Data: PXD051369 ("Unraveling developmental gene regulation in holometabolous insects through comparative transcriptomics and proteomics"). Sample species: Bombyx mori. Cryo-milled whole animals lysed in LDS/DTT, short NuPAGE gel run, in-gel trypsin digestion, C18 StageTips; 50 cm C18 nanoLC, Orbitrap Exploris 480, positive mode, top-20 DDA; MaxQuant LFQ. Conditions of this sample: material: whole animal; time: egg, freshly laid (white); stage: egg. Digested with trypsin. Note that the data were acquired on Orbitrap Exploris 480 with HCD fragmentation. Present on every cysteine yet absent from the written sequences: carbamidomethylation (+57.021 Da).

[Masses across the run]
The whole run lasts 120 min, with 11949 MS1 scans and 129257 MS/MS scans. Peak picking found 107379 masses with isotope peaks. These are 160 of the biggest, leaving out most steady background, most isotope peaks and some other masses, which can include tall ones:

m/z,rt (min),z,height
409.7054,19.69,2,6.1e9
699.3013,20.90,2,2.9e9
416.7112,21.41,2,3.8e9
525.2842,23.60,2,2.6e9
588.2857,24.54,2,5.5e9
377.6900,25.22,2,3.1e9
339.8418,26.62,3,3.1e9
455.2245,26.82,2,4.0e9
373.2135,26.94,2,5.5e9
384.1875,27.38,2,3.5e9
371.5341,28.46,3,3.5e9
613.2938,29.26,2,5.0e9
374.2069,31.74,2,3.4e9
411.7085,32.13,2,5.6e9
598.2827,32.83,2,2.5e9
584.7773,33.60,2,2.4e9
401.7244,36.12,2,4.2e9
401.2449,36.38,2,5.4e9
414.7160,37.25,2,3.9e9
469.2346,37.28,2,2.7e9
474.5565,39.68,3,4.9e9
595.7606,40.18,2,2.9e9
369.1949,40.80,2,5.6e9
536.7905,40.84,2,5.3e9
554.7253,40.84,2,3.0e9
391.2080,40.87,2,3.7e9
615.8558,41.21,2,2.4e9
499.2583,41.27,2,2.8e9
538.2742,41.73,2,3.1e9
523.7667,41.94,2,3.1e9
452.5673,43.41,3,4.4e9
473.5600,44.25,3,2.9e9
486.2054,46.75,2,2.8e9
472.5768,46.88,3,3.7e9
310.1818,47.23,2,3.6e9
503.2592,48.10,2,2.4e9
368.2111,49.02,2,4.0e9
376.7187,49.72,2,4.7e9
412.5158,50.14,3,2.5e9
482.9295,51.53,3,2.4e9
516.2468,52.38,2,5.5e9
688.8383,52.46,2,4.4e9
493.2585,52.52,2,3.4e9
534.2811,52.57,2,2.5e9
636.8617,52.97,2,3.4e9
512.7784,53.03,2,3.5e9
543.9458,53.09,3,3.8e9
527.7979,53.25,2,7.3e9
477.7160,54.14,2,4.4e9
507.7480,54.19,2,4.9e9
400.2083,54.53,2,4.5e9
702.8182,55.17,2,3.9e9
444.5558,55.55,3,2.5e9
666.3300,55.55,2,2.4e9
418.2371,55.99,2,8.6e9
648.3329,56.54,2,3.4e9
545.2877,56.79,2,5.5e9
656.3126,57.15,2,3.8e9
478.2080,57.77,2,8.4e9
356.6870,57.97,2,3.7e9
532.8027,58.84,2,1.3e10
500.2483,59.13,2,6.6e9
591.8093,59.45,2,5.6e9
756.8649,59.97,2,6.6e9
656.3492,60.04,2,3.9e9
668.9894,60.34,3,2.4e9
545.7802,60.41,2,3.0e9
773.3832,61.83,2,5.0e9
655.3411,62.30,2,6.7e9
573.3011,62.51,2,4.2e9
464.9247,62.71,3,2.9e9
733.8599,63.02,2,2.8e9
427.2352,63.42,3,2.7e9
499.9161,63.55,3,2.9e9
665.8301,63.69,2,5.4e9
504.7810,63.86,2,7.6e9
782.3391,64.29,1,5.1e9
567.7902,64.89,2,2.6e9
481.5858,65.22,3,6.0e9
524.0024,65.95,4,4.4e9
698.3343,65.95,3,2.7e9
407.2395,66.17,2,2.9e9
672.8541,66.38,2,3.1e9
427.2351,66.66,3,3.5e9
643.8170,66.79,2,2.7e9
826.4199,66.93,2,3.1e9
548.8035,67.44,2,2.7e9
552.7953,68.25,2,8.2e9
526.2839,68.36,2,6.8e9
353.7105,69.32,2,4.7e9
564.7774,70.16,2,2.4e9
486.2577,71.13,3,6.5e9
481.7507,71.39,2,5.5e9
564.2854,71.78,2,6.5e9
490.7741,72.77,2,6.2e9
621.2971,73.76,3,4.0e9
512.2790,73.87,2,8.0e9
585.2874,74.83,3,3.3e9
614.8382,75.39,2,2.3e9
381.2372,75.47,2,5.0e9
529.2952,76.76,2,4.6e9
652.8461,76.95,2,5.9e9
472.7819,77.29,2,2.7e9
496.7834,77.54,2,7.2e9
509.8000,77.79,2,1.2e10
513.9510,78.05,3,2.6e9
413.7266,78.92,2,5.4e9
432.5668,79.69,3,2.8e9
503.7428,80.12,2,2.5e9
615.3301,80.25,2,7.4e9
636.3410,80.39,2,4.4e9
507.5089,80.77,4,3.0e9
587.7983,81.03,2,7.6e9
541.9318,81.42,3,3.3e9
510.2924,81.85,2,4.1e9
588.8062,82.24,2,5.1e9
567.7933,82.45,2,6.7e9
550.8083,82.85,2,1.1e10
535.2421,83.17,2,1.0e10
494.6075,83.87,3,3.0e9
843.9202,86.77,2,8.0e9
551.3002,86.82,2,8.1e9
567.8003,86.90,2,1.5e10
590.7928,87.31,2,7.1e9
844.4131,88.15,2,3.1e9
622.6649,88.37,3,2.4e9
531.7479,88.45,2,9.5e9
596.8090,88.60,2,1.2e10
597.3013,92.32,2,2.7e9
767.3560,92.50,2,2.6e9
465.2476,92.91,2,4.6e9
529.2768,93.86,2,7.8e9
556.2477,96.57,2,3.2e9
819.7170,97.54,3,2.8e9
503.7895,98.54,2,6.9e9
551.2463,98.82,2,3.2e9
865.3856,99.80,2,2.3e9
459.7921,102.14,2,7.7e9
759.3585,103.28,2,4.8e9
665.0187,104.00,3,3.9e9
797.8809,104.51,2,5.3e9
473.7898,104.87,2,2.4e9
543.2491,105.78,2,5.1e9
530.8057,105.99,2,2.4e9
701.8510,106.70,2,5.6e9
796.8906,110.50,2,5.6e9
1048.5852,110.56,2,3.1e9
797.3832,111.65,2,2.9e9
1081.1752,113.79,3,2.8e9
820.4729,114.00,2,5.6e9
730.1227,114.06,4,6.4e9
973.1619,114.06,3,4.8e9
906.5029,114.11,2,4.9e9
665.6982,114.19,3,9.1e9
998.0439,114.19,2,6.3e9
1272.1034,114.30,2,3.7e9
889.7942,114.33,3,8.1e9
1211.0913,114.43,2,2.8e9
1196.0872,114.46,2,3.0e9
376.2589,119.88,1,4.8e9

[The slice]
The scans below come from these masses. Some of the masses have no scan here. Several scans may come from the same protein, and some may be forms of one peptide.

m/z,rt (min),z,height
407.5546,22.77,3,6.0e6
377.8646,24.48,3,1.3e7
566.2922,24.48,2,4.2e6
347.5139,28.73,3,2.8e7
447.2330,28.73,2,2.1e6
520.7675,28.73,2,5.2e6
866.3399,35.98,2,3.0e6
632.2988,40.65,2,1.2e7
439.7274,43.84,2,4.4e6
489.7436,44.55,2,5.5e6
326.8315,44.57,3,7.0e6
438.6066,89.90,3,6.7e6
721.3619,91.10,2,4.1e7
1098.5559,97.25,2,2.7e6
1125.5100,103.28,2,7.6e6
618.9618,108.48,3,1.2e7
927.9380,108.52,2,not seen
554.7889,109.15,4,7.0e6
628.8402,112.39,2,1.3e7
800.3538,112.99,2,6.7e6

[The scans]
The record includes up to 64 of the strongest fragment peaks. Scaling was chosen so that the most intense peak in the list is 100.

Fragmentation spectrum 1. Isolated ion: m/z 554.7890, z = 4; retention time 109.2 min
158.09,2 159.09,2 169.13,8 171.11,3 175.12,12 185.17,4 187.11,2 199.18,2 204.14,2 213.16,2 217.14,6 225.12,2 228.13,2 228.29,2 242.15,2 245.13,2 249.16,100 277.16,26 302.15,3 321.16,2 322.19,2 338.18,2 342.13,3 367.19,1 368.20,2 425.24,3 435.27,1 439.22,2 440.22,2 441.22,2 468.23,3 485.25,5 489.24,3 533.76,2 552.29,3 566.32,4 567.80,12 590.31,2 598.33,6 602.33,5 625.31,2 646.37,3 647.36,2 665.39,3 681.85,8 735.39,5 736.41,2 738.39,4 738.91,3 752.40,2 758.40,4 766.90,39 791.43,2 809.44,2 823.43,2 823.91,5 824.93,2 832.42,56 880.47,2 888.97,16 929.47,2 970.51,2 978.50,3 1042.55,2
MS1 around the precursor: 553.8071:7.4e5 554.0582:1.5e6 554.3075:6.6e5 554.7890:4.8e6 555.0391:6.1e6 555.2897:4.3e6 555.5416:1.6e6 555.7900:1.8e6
Interpretation: YIYLMGLLDRNEHLFYR [0.99]
Annotation:
175.12	y1
338.18	y2
485.25	y3
598.33	y4
735.39	y5
368.20	y5++
567.80	y8++
625.31	y9++
681.85	y10++
738.39	y11++
766.90	y12++
832.42	y13++
888.97	y14++
277.16	b2
440.22	b3
158.09	y1-NH3
321.16	y2-NH3
758.40	y12-NH3++
823.43	y13-H2O++
823.91	y13-NH3++
249.16	a2
171.11	int GL
217.14	int LM-CO
245.13	int LM
302.15	int LMG

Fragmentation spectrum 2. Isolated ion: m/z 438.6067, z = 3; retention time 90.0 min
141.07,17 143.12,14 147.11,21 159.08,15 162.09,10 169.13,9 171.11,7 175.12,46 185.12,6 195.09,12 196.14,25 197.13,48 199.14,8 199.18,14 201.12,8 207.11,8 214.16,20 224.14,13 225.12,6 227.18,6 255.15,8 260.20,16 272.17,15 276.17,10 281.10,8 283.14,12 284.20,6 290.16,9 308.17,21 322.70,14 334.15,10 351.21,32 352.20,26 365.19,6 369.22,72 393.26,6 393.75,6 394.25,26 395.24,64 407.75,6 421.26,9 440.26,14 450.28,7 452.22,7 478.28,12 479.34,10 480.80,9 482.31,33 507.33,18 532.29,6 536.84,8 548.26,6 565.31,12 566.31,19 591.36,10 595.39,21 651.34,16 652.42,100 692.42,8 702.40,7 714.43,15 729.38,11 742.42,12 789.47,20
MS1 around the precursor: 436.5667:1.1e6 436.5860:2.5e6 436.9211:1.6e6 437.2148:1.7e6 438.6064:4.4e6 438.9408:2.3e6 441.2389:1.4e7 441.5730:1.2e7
Interpretation: QLLGIHGLLPPR [0.99]
Annotation:
175.12	y1
272.17	y2
369.22	y3
185.12	y3++
482.31	y4
595.39	y5
652.42	y6
789.47	y7
395.24	y7++
536.84	y10++
255.15	y2-NH3
352.20	y3-NH3
224.14	b2-H2O
225.12	b2-NH3
394.25	b4-H2O
507.33	b5-H2O
322.70	b6-H2O++
702.40	b7-NH3
351.21	b7-H2O++
407.75	b8-H2O++
214.16	a2
143.12	int LG-CO
171.11	int LG
195.09	int HG
199.18	int LL-CO
227.18	int LL
284.20	int LLG
308.17	int GIH
365.19	int GIHG

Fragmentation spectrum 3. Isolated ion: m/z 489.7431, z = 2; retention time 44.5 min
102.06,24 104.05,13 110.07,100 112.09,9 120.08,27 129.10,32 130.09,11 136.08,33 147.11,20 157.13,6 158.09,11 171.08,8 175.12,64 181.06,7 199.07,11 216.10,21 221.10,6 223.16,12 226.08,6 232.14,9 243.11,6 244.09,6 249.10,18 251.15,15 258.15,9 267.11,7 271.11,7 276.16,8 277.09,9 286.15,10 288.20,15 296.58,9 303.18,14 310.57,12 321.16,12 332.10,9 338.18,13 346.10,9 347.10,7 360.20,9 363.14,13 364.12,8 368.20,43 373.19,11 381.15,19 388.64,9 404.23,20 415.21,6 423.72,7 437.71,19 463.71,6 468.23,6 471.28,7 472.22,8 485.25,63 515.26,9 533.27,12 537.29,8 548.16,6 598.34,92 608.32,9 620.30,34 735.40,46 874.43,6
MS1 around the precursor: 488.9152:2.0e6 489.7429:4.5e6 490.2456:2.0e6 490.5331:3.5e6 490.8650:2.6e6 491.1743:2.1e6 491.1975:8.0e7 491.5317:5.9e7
Relative to scan 1, this peptide measures about 1237.66 Da lighter. Shared peaks include scan 1's y1, y2, y3, y4, y5 and y5++.
Interpretation: NEHLFYR [0.99]
Annotation:
175.12	y1
338.18	y2
485.25	y3
598.34	y4
735.40	y5
368.20	y5++
244.09	b2
381.15	b3
321.16	b5++
158.09	y1-NH3
468.23	y3-NH3
423.72	y6-H2O++
226.08	b2-H2O
363.14	b3-H2O
364.12	b3-NH3
216.10	a2
223.16	int HL-CO
249.10	int EH-H2O
251.15	int HL
267.11	int EH
102.06	immonium E
110.07	immonium H
112.09	immonium R-NH3
120.08	immonium F
136.08	immonium Y

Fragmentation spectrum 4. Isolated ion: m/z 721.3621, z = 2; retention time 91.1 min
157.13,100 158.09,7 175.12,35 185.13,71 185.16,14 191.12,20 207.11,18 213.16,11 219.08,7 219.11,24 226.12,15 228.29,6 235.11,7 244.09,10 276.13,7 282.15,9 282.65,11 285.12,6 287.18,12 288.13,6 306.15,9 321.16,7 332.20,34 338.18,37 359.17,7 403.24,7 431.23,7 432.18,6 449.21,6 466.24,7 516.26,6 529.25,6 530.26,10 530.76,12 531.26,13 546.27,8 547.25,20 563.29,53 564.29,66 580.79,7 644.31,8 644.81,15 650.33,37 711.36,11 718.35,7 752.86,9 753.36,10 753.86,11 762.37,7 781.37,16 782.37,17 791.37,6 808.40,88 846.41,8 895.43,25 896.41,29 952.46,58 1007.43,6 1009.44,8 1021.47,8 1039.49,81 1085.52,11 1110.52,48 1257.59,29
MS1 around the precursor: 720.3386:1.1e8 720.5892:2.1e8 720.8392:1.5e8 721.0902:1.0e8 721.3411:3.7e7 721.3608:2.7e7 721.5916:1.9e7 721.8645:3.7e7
Interpretation: AIFASGSPFPEYR [0.99]
Annotation:
175.12	y1
338.18	y2
808.40	y6
895.43	y7
952.46	y8
1039.49	y9
1110.52	y10
1257.59	y11
185.13	b2
332.20	b3
403.24	b4
158.09	y1-NH3
321.16	y2-NH3
449.21	y3-H2O
546.27	y4-H2O
547.25	y4-NH3
791.37	y6-NH3
1021.47	y9-H2O
157.13	a2
191.12	int FA-CO
219.11	int FA
288.13	int FAS-H2O
306.15	int FAS
Probable co-eluting peptide: AIVM[+15.9949]AHAPDHVEFSVSFQDMSPQYR/4 at m/z 720.34, with y3 466.24, y4 563.29, y5 650.33, y6 781.37

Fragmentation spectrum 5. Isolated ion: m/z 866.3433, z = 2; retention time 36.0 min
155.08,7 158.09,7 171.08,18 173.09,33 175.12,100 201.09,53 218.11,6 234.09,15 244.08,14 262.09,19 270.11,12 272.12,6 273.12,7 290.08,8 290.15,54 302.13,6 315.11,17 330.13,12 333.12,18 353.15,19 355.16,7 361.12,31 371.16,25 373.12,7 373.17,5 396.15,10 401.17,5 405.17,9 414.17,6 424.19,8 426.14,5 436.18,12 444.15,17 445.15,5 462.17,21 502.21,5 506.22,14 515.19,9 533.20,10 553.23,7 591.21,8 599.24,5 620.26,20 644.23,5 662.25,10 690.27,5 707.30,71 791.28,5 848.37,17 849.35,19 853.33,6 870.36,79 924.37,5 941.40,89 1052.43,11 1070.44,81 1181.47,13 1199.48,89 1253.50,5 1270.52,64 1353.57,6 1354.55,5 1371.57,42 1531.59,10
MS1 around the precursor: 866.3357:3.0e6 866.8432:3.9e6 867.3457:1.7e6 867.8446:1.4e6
Interpretation: AECTAEEAYSNTDDR [0.99]
Annotation:
175.12	y1
290.15	y2
405.17	y3
506.22	y4
620.26	y5
707.30	y6
870.36	y7
941.40	y8
1070.44	y9
1199.48	y10
1270.52	y11
1371.57	y12
1531.59	y13
201.09	b2
361.12	b3
462.17	b4
533.20	b5
662.25	b6
791.28	b7
158.09	y1-NH3
273.12	y2-NH3
690.27	y6-NH3
853.33	y7-NH3
924.37	y8-NH3
1052.43	y9-H2O
1181.47	y10-H2O
1253.50	y11-NH3
1354.55	y12-NH3
444.15	b4-H2O
515.19	b5-H2O
644.23	b6-H2O
173.09	a2
333.12	a3
234.09	int CT-CO
244.08	int CT-H2O
262.09	int CT
302.13	int TAE
330.13	int AEE
401.17	int AEEA
436.18	int AYSN

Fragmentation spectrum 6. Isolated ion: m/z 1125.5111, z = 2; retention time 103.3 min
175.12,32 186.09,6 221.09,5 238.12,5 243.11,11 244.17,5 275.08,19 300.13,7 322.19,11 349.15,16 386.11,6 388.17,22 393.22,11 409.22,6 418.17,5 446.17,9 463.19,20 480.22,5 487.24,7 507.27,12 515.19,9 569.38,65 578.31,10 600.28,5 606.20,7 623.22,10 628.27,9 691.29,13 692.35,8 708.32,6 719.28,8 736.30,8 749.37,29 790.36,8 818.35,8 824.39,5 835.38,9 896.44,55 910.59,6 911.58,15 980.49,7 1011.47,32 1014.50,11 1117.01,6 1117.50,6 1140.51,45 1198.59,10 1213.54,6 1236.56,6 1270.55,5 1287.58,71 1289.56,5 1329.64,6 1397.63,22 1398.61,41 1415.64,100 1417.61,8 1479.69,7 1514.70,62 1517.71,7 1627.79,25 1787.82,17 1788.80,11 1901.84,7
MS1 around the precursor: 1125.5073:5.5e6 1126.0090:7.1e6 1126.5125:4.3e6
Interpretation: YGQNCLVQFEDFGNANAFR [0.99]
Annotation:
175.12	y1
322.19	y2
393.22	y3
507.27	y4
578.31	y5
692.35	y6
749.37	y7
896.44	y8
1011.47	y9
1140.51	y10
1287.58	y11
1415.64	y12
708.32	y12++
1514.70	y13
1627.79	y14
1787.82	y15
221.09	b2
349.15	b3
463.19	b4
623.22	b5
736.30	b6
835.38	b7
1270.55	y11-NH3
1397.63	y12-H2O
1398.61	y12-NH3
446.17	b4-NH3
606.20	b5-NH3
719.28	b6-NH3
818.35	b7-NH3
186.09	int GQ
243.11	int QN
275.08	int NC
300.13	int GQN
388.17	int NCL

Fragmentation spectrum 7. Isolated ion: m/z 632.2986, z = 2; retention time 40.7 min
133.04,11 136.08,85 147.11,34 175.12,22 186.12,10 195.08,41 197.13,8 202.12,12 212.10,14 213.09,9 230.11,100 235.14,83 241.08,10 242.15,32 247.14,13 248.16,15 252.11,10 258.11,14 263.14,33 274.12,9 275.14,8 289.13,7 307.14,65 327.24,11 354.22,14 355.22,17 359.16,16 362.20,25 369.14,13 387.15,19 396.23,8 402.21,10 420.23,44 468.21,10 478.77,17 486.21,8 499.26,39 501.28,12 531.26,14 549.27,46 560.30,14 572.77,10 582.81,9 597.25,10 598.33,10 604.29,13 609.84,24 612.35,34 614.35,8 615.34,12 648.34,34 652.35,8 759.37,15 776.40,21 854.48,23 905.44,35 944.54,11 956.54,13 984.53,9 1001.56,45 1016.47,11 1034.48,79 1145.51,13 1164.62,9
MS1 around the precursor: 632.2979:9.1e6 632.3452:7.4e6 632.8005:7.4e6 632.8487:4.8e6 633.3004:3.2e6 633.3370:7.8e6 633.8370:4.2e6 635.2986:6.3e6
Interpretation: TQEEQVELCK [0.99]
Annotation:
147.11	y1
307.14	y2
420.23	y3
549.27	y4
648.34	y5
776.40	y6
905.44	y7
1034.48	y8
230.11	b2
359.16	b3
289.13	y2-H2O
531.26	y4-H2O
759.37	y6-NH3
1016.47	y8-H2O
1145.51	y9-NH3
572.77	y9-H2O++
212.10	b2-H2O
213.09	b2-NH3
202.12	a2
369.14	int QEE-H2O
387.15	int QEE
133.04	immonium C(cam)

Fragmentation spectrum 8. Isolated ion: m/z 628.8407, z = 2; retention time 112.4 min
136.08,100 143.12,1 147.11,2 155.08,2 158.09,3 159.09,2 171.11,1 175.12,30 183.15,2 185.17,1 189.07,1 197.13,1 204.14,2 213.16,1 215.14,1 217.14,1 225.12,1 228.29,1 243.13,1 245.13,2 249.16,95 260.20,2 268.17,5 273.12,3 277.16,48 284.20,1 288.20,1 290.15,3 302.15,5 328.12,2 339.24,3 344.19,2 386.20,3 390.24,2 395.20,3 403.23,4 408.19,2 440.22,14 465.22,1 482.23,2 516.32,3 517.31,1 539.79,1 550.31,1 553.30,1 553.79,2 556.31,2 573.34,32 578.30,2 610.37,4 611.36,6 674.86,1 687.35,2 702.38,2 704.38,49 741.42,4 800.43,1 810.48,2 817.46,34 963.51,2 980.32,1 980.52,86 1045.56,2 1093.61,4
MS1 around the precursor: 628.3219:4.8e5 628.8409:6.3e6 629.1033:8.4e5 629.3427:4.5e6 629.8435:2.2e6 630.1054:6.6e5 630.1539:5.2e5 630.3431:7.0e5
Compared with scan 1, this peptide measures about 959.46 Da lighter. Shared peaks include that scan's b2, b3 and y1.
Interpretation: YIYLMGLLDR [0.99]
Annotation:
175.12	y1
290.15	y2
403.23	y3
516.32	y4
573.34	y5
704.38	y6
817.46	y7
980.52	y8
1093.61	y9
277.16	b2
440.22	b3
553.30	b4
158.09	y1-NH3
273.12	y2-NH3
386.20	y3-NH3
556.31	y5-NH3
687.35	y6-NH3
800.43	y7-NH3
963.51	y8-NH3
249.16	a2
143.12	int GL-CO
171.11	int GL
189.07	int MG
284.20	int GLL
302.15	int LMG
390.24	int IYL
408.19	int YLM
136.08	immonium Y

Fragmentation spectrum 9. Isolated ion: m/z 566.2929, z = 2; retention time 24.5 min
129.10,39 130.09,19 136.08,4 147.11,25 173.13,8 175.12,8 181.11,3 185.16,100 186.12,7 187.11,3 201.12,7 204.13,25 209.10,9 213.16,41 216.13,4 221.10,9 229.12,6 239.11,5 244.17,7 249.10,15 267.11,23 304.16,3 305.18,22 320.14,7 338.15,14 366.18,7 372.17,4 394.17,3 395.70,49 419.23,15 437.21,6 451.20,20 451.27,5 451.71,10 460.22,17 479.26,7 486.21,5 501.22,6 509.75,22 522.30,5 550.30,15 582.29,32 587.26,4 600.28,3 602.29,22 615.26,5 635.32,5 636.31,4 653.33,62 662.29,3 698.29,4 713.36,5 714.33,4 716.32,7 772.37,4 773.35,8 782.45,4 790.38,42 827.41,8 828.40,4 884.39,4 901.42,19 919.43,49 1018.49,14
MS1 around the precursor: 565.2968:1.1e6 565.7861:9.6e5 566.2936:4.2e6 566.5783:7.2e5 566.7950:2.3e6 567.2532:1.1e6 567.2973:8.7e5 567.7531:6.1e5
Interpretation: IVEHAYNTGK [0.99]
Annotation:
147.11	y1
204.13	y2
305.18	y3
419.23	y4
582.29	y5
653.33	y6
790.38	y7
395.70	y7++
919.43	y8
460.22	y8++
1018.49	y9
509.75	y9++
213.16	b2
479.26	b4
550.30	b5
713.36	b6
827.41	b7
129.10	y1-H2O
130.09	y1-NH3
186.12	y2-H2O
187.11	y2-NH3
635.32	y6-H2O
772.37	y7-H2O
901.42	y8-H2O
185.16	a2
451.27	a4
522.30	a5
181.11	int HA-CO
201.12	int VE-CO
209.10	int HA
229.12	int VE
239.11	int EH-CO
249.10	int EH-H2O
267.11	int EH
320.14	int EHA-H2O
338.15	int EHA
372.17	int HAY
437.21	int VEHA
486.21	int HAYN
136.08	immonium Y

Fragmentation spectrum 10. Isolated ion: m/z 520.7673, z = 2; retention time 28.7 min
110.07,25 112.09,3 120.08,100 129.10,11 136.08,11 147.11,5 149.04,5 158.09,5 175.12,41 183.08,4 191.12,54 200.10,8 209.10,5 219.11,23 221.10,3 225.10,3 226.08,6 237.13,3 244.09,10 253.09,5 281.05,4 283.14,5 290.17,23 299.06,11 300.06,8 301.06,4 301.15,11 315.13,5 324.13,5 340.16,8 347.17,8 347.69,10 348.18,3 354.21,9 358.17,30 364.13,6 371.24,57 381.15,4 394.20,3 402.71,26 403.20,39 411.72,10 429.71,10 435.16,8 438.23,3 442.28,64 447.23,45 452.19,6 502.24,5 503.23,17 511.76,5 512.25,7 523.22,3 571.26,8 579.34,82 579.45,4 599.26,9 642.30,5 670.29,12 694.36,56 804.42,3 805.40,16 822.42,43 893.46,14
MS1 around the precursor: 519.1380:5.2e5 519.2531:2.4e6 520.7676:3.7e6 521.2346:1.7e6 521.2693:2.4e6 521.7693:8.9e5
Interpretation: FAQDHAPVR [0.99]
Annotation:
175.12	y1
371.24	y3
442.28	y4
579.34	y5
290.17	y5++
694.36	y6
347.69	y6++
822.42	y7
411.72	y7++
893.46	y8
447.23	y8++
219.11	b2
347.17	b3
599.26	b5
670.29	b6
158.09	y1-NH3
354.21	y3-NH3
804.42	y7-H2O
805.40	y7-NH3
402.71	y7-H2O++
403.20	y7-NH3++
438.23	y8-H2O++
191.12	a2
571.26	a5
642.30	a6
511.76	precursor-H2O++
512.25	precursor-NH3++
200.10	int AQ
209.10	int HA
225.10	int DH-CO
244.09	int QD
253.09	int DH
315.13	int AQD
324.13	int DHA
381.15	int QDH
452.19	int AQDH
110.07	immonium H
112.09	immonium R-NH3
120.08	immonium F

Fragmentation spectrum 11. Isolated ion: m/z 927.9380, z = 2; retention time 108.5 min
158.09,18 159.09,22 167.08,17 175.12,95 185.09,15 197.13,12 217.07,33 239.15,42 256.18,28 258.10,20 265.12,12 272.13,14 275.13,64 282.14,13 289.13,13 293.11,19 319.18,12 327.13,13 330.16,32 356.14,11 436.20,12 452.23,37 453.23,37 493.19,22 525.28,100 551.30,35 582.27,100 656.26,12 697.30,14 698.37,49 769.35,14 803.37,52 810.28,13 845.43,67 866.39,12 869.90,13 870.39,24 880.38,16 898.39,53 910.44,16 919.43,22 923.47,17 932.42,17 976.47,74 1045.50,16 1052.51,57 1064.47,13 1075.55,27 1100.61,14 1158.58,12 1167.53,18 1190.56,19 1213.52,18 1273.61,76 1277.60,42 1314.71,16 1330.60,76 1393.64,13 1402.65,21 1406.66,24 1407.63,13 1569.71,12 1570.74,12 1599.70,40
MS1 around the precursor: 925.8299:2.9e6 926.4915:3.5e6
Interpretation: VRGPDYDELLDEFMR [0.99]
Annotation:
175.12	y1
453.23	y3
582.27	y4
697.30	y5
923.47	y7
1052.51	y8
1167.53	y9
1330.60	y10
1599.70	y13
256.18	b2
525.28	b5
803.37	b7
932.42	b8
1045.50	b9
1158.58	b10
1273.61	b11
1402.65	b12
158.09	y1-NH3
436.20	y3-NH3
869.90	y14-NH3++
239.15	b2-NH3
919.43	precursor-NH3++

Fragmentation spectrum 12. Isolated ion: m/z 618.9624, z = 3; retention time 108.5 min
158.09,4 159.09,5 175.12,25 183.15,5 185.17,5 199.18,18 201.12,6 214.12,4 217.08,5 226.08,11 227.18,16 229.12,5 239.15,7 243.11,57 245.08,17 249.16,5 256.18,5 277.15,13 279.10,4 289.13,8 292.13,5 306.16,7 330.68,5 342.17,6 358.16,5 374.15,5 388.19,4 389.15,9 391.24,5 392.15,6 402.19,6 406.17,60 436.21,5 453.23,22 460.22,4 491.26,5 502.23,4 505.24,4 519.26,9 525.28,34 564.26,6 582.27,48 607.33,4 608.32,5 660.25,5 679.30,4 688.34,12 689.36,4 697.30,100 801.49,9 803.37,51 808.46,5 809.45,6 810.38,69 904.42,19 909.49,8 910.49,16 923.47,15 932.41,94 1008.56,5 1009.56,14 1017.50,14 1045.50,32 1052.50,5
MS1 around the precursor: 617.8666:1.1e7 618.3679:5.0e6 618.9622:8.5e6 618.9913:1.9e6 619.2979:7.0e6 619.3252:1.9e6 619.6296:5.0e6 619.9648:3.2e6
The same neutral mass as scan 11, at another charge and at about the same time. Shared peaks include scan 11's b8, b9, y1, y3, y4, y5, y7 and y8.
Interpretation: VRGPDYDELLDEFMR [0.99]
Annotation:
175.12	y1
306.16	y2
453.23	y3
582.27	y4
697.30	y5
810.38	y6
923.47	y7
1052.50	y8
256.18	b2
525.28	b5
688.34	b6
803.37	b7
402.19	b7++
932.41	b8
1045.50	b9
158.09	y1-NH3
289.13	y2-NH3
436.21	y3-NH3
564.26	y4-H2O
239.15	b2-NH3
904.42	a8
1017.50	a9
199.18	int LL-CO
201.12	int LD-CO
217.08	int DE-CO
227.18	int LL
229.12	int LD
245.08	int DE
279.10	int DY
358.16	int DEL
392.15	int DEF

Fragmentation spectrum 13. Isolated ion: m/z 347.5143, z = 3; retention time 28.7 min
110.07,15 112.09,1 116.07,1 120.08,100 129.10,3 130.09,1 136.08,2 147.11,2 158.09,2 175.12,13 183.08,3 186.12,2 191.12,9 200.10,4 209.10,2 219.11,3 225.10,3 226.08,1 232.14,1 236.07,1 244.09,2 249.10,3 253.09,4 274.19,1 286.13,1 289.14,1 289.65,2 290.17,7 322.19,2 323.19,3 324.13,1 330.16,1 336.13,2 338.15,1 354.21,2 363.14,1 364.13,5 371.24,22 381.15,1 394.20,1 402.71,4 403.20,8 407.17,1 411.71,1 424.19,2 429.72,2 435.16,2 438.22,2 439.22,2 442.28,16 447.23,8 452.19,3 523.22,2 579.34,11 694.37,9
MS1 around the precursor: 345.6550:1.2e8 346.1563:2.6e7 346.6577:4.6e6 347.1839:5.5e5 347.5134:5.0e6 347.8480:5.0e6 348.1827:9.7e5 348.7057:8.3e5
The same neutral mass as scan 10, in a different charge state and at about the same time. The peaks in common include that scan's y1, y3, y4, y5, y5++, y6, y7++ and y8++.
Interpretation: FAQDHAPVR [0.99]
Annotation:
175.12	y1
274.19	y2
371.24	y3
186.12	y3++
442.28	y4
579.34	y5
290.17	y5++
694.37	y6
411.71	y7++
447.23	y8++
219.11	b2
158.09	y1-NH3
354.21	y3-NH3
402.71	y7-H2O++
403.20	y7-NH3++
438.22	y8-H2O++
191.12	a2
200.10	int AQ
209.10	int HA
225.10	int DH-CO
244.09	int QD
253.09	int DH
324.13	int DHA
381.15	int QDH
452.19	int AQDH
110.07	immonium H
112.09	immonium R-NH3
120.08	immonium F

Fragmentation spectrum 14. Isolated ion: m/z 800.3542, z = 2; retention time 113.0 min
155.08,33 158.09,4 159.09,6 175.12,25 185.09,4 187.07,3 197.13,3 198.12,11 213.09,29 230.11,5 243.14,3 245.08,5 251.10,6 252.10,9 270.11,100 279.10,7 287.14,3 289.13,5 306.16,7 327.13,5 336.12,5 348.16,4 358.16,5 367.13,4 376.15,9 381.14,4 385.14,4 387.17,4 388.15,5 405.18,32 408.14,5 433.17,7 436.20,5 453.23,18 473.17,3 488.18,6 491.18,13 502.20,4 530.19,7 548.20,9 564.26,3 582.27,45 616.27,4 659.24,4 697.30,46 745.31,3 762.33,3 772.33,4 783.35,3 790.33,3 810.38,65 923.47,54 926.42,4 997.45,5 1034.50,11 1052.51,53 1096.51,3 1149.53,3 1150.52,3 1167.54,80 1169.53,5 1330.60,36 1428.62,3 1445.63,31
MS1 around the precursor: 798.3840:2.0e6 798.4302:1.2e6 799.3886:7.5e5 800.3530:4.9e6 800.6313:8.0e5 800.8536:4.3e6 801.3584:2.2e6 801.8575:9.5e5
Against scan 11, the neutral mass is about 255.17 Da lighter. Recurring here: that scan's y1, y3, y4, y5, y7, y8, y9 and y10. Moved by the same mass: that scan's b5 to 270.11 (b3 here), b7 to 548.20 (b5 here), b9 to 790.33 (b7 here).
Interpretation: GPDYDELLDEFMR [0.99]
Annotation:
175.12	y1
306.16	y2
453.23	y3
582.27	y4
697.30	y5
810.38	y6
923.47	y7
1052.51	y8
1167.54	y9
1330.60	y10
1445.63	y11
155.08	b2
270.11	b3
433.17	b4
548.20	b5
790.33	b7
158.09	y1-NH3
289.13	y2-NH3
436.20	y3-NH3
564.26	y4-H2O
1034.50	y8-H2O
1149.53	y9-H2O
1150.52	y9-NH3
252.10	b3-H2O
530.19	b5-H2O
659.24	b6-H2O
405.18	a4
762.33	a7
185.09	int PD-CO
213.09	int PD
243.14	int EL
245.08	int DE
251.10	int DY-CO
279.10	int DY
358.16	int DEL
376.15	int PDY
408.14	int YDE
491.18	int PDYD

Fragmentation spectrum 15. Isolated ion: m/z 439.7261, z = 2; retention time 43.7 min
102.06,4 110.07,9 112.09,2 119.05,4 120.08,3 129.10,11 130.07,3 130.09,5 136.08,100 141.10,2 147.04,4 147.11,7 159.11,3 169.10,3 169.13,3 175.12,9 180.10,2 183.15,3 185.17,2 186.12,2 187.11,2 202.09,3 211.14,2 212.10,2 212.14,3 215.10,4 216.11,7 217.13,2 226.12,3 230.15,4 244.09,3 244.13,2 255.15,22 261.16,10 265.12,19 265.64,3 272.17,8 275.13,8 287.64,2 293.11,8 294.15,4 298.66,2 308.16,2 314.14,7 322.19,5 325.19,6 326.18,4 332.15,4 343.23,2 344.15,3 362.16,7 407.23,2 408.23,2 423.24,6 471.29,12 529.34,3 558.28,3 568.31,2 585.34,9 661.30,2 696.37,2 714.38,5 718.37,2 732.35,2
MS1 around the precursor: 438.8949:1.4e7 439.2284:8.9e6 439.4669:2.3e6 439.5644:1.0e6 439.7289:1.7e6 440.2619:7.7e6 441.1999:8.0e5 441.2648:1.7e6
Interpretation: YENPLNK as its M+1 isotope [0.98]
Annotation:
147.11	y1
261.16	y2
471.29	y4
585.34	y5
714.38	y6
293.11	b2
129.10	y1-H2O
130.09	y1-NH3
244.13	y2-NH3
568.31	y5-NH3
696.37	y6-H2O
265.12	a2
183.15	int PL-CO
211.14	int PL
212.10	int NP
244.09	int EN
325.19	int NPL
102.06	immonium E
136.08	immonium Y

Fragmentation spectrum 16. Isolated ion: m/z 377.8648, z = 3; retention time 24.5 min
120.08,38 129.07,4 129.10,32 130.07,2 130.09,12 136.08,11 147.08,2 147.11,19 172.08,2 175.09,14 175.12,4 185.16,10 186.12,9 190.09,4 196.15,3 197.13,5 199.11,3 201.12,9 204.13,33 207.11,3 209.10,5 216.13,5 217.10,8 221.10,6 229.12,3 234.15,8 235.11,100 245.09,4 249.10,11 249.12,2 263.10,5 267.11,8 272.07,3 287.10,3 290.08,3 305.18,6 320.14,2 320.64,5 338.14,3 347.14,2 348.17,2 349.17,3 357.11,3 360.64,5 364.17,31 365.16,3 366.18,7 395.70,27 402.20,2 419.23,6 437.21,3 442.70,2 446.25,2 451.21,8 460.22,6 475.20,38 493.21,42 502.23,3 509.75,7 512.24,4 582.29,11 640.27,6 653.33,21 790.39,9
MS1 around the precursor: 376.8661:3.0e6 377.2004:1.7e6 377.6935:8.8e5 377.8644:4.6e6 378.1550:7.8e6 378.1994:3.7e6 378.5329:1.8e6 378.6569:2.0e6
The same neutral mass as scan 9, at another charge and at about the same time. Recurring here: that scan's y3, y4, y5, y6, y7, y7++, y8++ and y9++.
Interpretation: IVEHAYNTGK [0.99]
Annotation:
147.11	y1
204.13	y2
305.18	y3
419.23	y4
582.29	y5
653.33	y6
790.39	y7
395.70	y7++
460.22	y8++
509.75	y9++
129.10	y1-H2O
130.09	y1-NH3
186.12	y2-H2O
402.20	y4-NH3
451.21	y8-H2O++
185.16	a2
320.14	int EHA-H2O
338.14	int EHA
348.17	int VEH-H2O
366.18	int VEH
437.21	int VEHA
136.08	immonium Y

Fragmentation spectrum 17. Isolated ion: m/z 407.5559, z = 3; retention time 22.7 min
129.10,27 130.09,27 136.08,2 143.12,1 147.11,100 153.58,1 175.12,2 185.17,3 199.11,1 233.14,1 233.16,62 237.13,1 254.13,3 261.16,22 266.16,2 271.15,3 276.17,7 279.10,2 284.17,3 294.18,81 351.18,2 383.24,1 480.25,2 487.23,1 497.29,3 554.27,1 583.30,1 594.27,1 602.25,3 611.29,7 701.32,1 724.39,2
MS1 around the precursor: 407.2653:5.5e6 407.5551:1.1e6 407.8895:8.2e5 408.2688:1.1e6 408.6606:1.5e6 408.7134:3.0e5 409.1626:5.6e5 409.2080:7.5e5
Interpretation: NRPEGGLNVHK [0.99]
Annotation:
147.11	y1
284.17	y2
383.24	y3
497.29	y4
271.15	b2
554.27	b5
611.29	b6
129.10	y1-H2O
130.09	y1-NH3
266.16	y2-H2O
480.25	y4-NH3
254.13	b2-NH3
351.18	b3-NH3
594.27	b6-NH3
583.30	a6
237.13	int VH

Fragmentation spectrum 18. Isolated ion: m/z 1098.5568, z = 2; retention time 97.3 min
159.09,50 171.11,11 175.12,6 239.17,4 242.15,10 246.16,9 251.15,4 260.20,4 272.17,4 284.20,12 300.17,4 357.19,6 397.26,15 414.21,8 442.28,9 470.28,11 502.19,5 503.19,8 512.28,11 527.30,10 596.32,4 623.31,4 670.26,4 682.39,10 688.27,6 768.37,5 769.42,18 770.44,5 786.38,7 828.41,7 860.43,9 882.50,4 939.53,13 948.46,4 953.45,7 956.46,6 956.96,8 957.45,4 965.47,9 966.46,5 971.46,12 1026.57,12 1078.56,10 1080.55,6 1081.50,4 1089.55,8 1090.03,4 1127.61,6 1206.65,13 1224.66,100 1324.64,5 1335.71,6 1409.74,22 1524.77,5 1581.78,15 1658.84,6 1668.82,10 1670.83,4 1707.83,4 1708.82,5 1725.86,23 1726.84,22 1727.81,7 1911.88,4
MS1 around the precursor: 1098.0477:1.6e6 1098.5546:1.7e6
Interpretation: IGLWGSGDGQPTSGLSGLDHLK as its M+1 isotope [0.99]
Annotation:
260.20	y2
397.26	y3
512.28	y4
682.39	y6
769.42	y7
882.50	y8
939.53	y9
1026.57	y10
1127.61	y11
1224.66	y12
1409.74	y14
1524.77	y15
1581.78	y16
1668.82	y17
1725.86	y18
956.46	y19++
171.11	b2
284.20	b3
470.28	b4
527.30	b5
786.38	b8
971.46	b10
1206.65	y12-H2O
1335.71	y13-NH3
1707.83	y18-H2O
1708.82	y18-NH3
596.32	b6-H2O
768.37	b8-H2O
953.45	b10-H2O
442.28	a4
1089.55	precursor-NH3++
251.15	int HL
300.17	int LW
357.19	int GLW
414.21	int GLWG
159.09	immonium W
956.96	y19++ 13C

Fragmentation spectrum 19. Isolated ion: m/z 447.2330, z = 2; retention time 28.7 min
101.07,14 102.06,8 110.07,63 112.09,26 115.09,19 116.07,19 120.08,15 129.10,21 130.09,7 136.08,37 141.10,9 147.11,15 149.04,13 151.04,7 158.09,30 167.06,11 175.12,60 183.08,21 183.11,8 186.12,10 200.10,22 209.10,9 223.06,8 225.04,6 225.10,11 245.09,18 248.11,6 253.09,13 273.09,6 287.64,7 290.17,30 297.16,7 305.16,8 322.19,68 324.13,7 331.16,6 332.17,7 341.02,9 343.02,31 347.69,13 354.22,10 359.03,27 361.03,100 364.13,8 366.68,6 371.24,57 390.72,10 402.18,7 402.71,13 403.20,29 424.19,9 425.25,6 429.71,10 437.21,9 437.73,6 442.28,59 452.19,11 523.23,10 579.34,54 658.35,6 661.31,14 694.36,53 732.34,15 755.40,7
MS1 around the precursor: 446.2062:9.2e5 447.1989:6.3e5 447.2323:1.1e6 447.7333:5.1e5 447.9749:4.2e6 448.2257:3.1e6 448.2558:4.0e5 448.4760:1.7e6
Relative to scan 10, this peptide measures about 147.07 Da lighter. The two peak together, so the shorter may have broken off the longer in the ion source. The peaks in common include that scan's y1, y3, y4, y5, y5++, y6 and y6++. Shifted by that mass: scan 10's b3 to 200.10 (b2 here), b5 to 452.19 (b4 here), b6 to 523.23 (b5 here).
Interpretation: AQDHAPVR [0.99]
Annotation:
175.12	y1
371.24	y3
442.28	y4
579.34	y5
290.17	y5++
694.36	y6
347.69	y6++
200.10	b2
452.19	b4
523.23	b5
158.09	y1-NH3
354.22	y3-NH3
425.25	y4-NH3
402.71	y7-H2O++
403.20	y7-NH3++
183.08	b2-NH3
424.19	a4
209.10	int HA
225.10	int DH-CO
253.09	int DH
324.13	int DHA
101.07	immonium Q
110.07	immonium H
112.09	immonium R-NH3

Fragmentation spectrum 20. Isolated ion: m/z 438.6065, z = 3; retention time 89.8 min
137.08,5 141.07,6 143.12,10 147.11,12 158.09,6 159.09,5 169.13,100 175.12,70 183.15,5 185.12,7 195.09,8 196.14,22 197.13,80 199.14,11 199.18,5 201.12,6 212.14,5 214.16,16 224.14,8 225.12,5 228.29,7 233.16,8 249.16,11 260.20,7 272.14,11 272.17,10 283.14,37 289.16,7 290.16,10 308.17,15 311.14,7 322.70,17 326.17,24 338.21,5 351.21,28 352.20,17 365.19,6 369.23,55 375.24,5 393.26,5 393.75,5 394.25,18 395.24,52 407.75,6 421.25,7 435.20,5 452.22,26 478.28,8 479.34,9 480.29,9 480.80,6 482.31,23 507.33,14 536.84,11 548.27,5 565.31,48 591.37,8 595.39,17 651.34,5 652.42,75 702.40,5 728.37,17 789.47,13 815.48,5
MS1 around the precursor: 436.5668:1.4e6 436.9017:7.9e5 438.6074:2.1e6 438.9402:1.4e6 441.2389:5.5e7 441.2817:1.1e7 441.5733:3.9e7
The same precursor as scan 2 and at about the same time. Recurring here: that scan's y3, y3++, y4, y5, y6, y7, y7++ and y10++.
Interpretation: QLLGIHGLLPPR [0.99]
Annotation:
175.12	y1
272.17	y2
369.23	y3
185.12	y3++
482.31	y4
595.39	y5
652.42	y6
789.47	y7
395.24	y7++
536.84	y10++
158.09	y1-NH3
352.20	y3-NH3
224.14	b2-H2O
225.12	b2-NH3
338.21	b3-NH3
394.25	b4-H2O
507.33	b5-H2O
322.70	b6-H2O++
702.40	b7-NH3
351.21	b7-H2O++
815.48	b8-NH3
407.75	b8-H2O++
214.16	a2
195.09	int HG
308.17	int GIH
365.19	int GIHG
421.25	int LGIH

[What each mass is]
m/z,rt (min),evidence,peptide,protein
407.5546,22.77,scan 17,NRPEGGLNVHK,Malic enzyme (A0A8R2GBT1)
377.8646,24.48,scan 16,IVEHAYNTGK,Malic enzyme (A0A8R2GBT1)
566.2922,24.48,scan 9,IVEHAYNTGK,Malic enzyme (A0A8R2GBT1)
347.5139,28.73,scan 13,FAQDHAPVR,Malic enzyme (A0A8R2GBT1)
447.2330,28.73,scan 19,AQDHAPVR,Malic enzyme (A0A8R2GBT1)
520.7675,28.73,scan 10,FAQDHAPVR,Malic enzyme (A0A8R2GBT1)
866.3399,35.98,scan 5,AECTAEEAYSNTDDR,Malic enzyme (A0A8R2GBT1)
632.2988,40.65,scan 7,TQEEQVELCK,Malic enzyme (A0A8R2GBT1)
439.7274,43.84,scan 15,YENPLNK as its M+1 isotope,Malic enzyme (A0A8R2GBT1)
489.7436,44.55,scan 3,NEHLFYR,Malic enzyme (A0A8R2GBT1)
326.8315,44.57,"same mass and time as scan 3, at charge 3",NEHLFYR,Malic enzyme (A0A8R2GBT1)
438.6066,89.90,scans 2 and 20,QLLGIHGLLPPR,Malic enzyme (A0A8R2GBT1)
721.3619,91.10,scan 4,AIFASGSPFPEYR,Malic enzyme (A0A8R2GBT1)
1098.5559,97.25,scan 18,IGLWGSGDGQPTSGLSGLDHLK as its M+1 isotope,Malic enzyme (A0A8R2GBT1)
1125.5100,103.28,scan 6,YGQNCLVQFEDFGNANAFR,Malic enzyme (A0A8R2GBT1)
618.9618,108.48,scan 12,VRGPDYDELLDEFMR,Malic enzyme (A0A8R2GBT1)
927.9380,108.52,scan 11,VRGPDYDELLDEFMR,Malic enzyme (A0A8R2GBT1)
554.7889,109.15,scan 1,YIYLMGLLDRNEHLFYR,Malic enzyme (A0A8R2GBT1)
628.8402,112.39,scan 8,YIYLMGLLDR,Malic enzyme (A0A8R2GBT1)
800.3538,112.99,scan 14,GPDYDELLDEFMR,Malic enzyme (A0A8R2GBT1)

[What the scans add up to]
- Scans 1, 2, 3, 4, 5, 6, 7, 8, 9, 10, 11, 12, 13, 14, 15, 16, 17, 18, 19 and 20: 16 peptides of Malic enzyme (100101182, A0A8R2GBT1). These scans cover residues 73-94, 110-121, 124-133, 139-162, 290-304, 310-328, 417-427, 430-438, 489-516 and 593-602 of its 645 residues.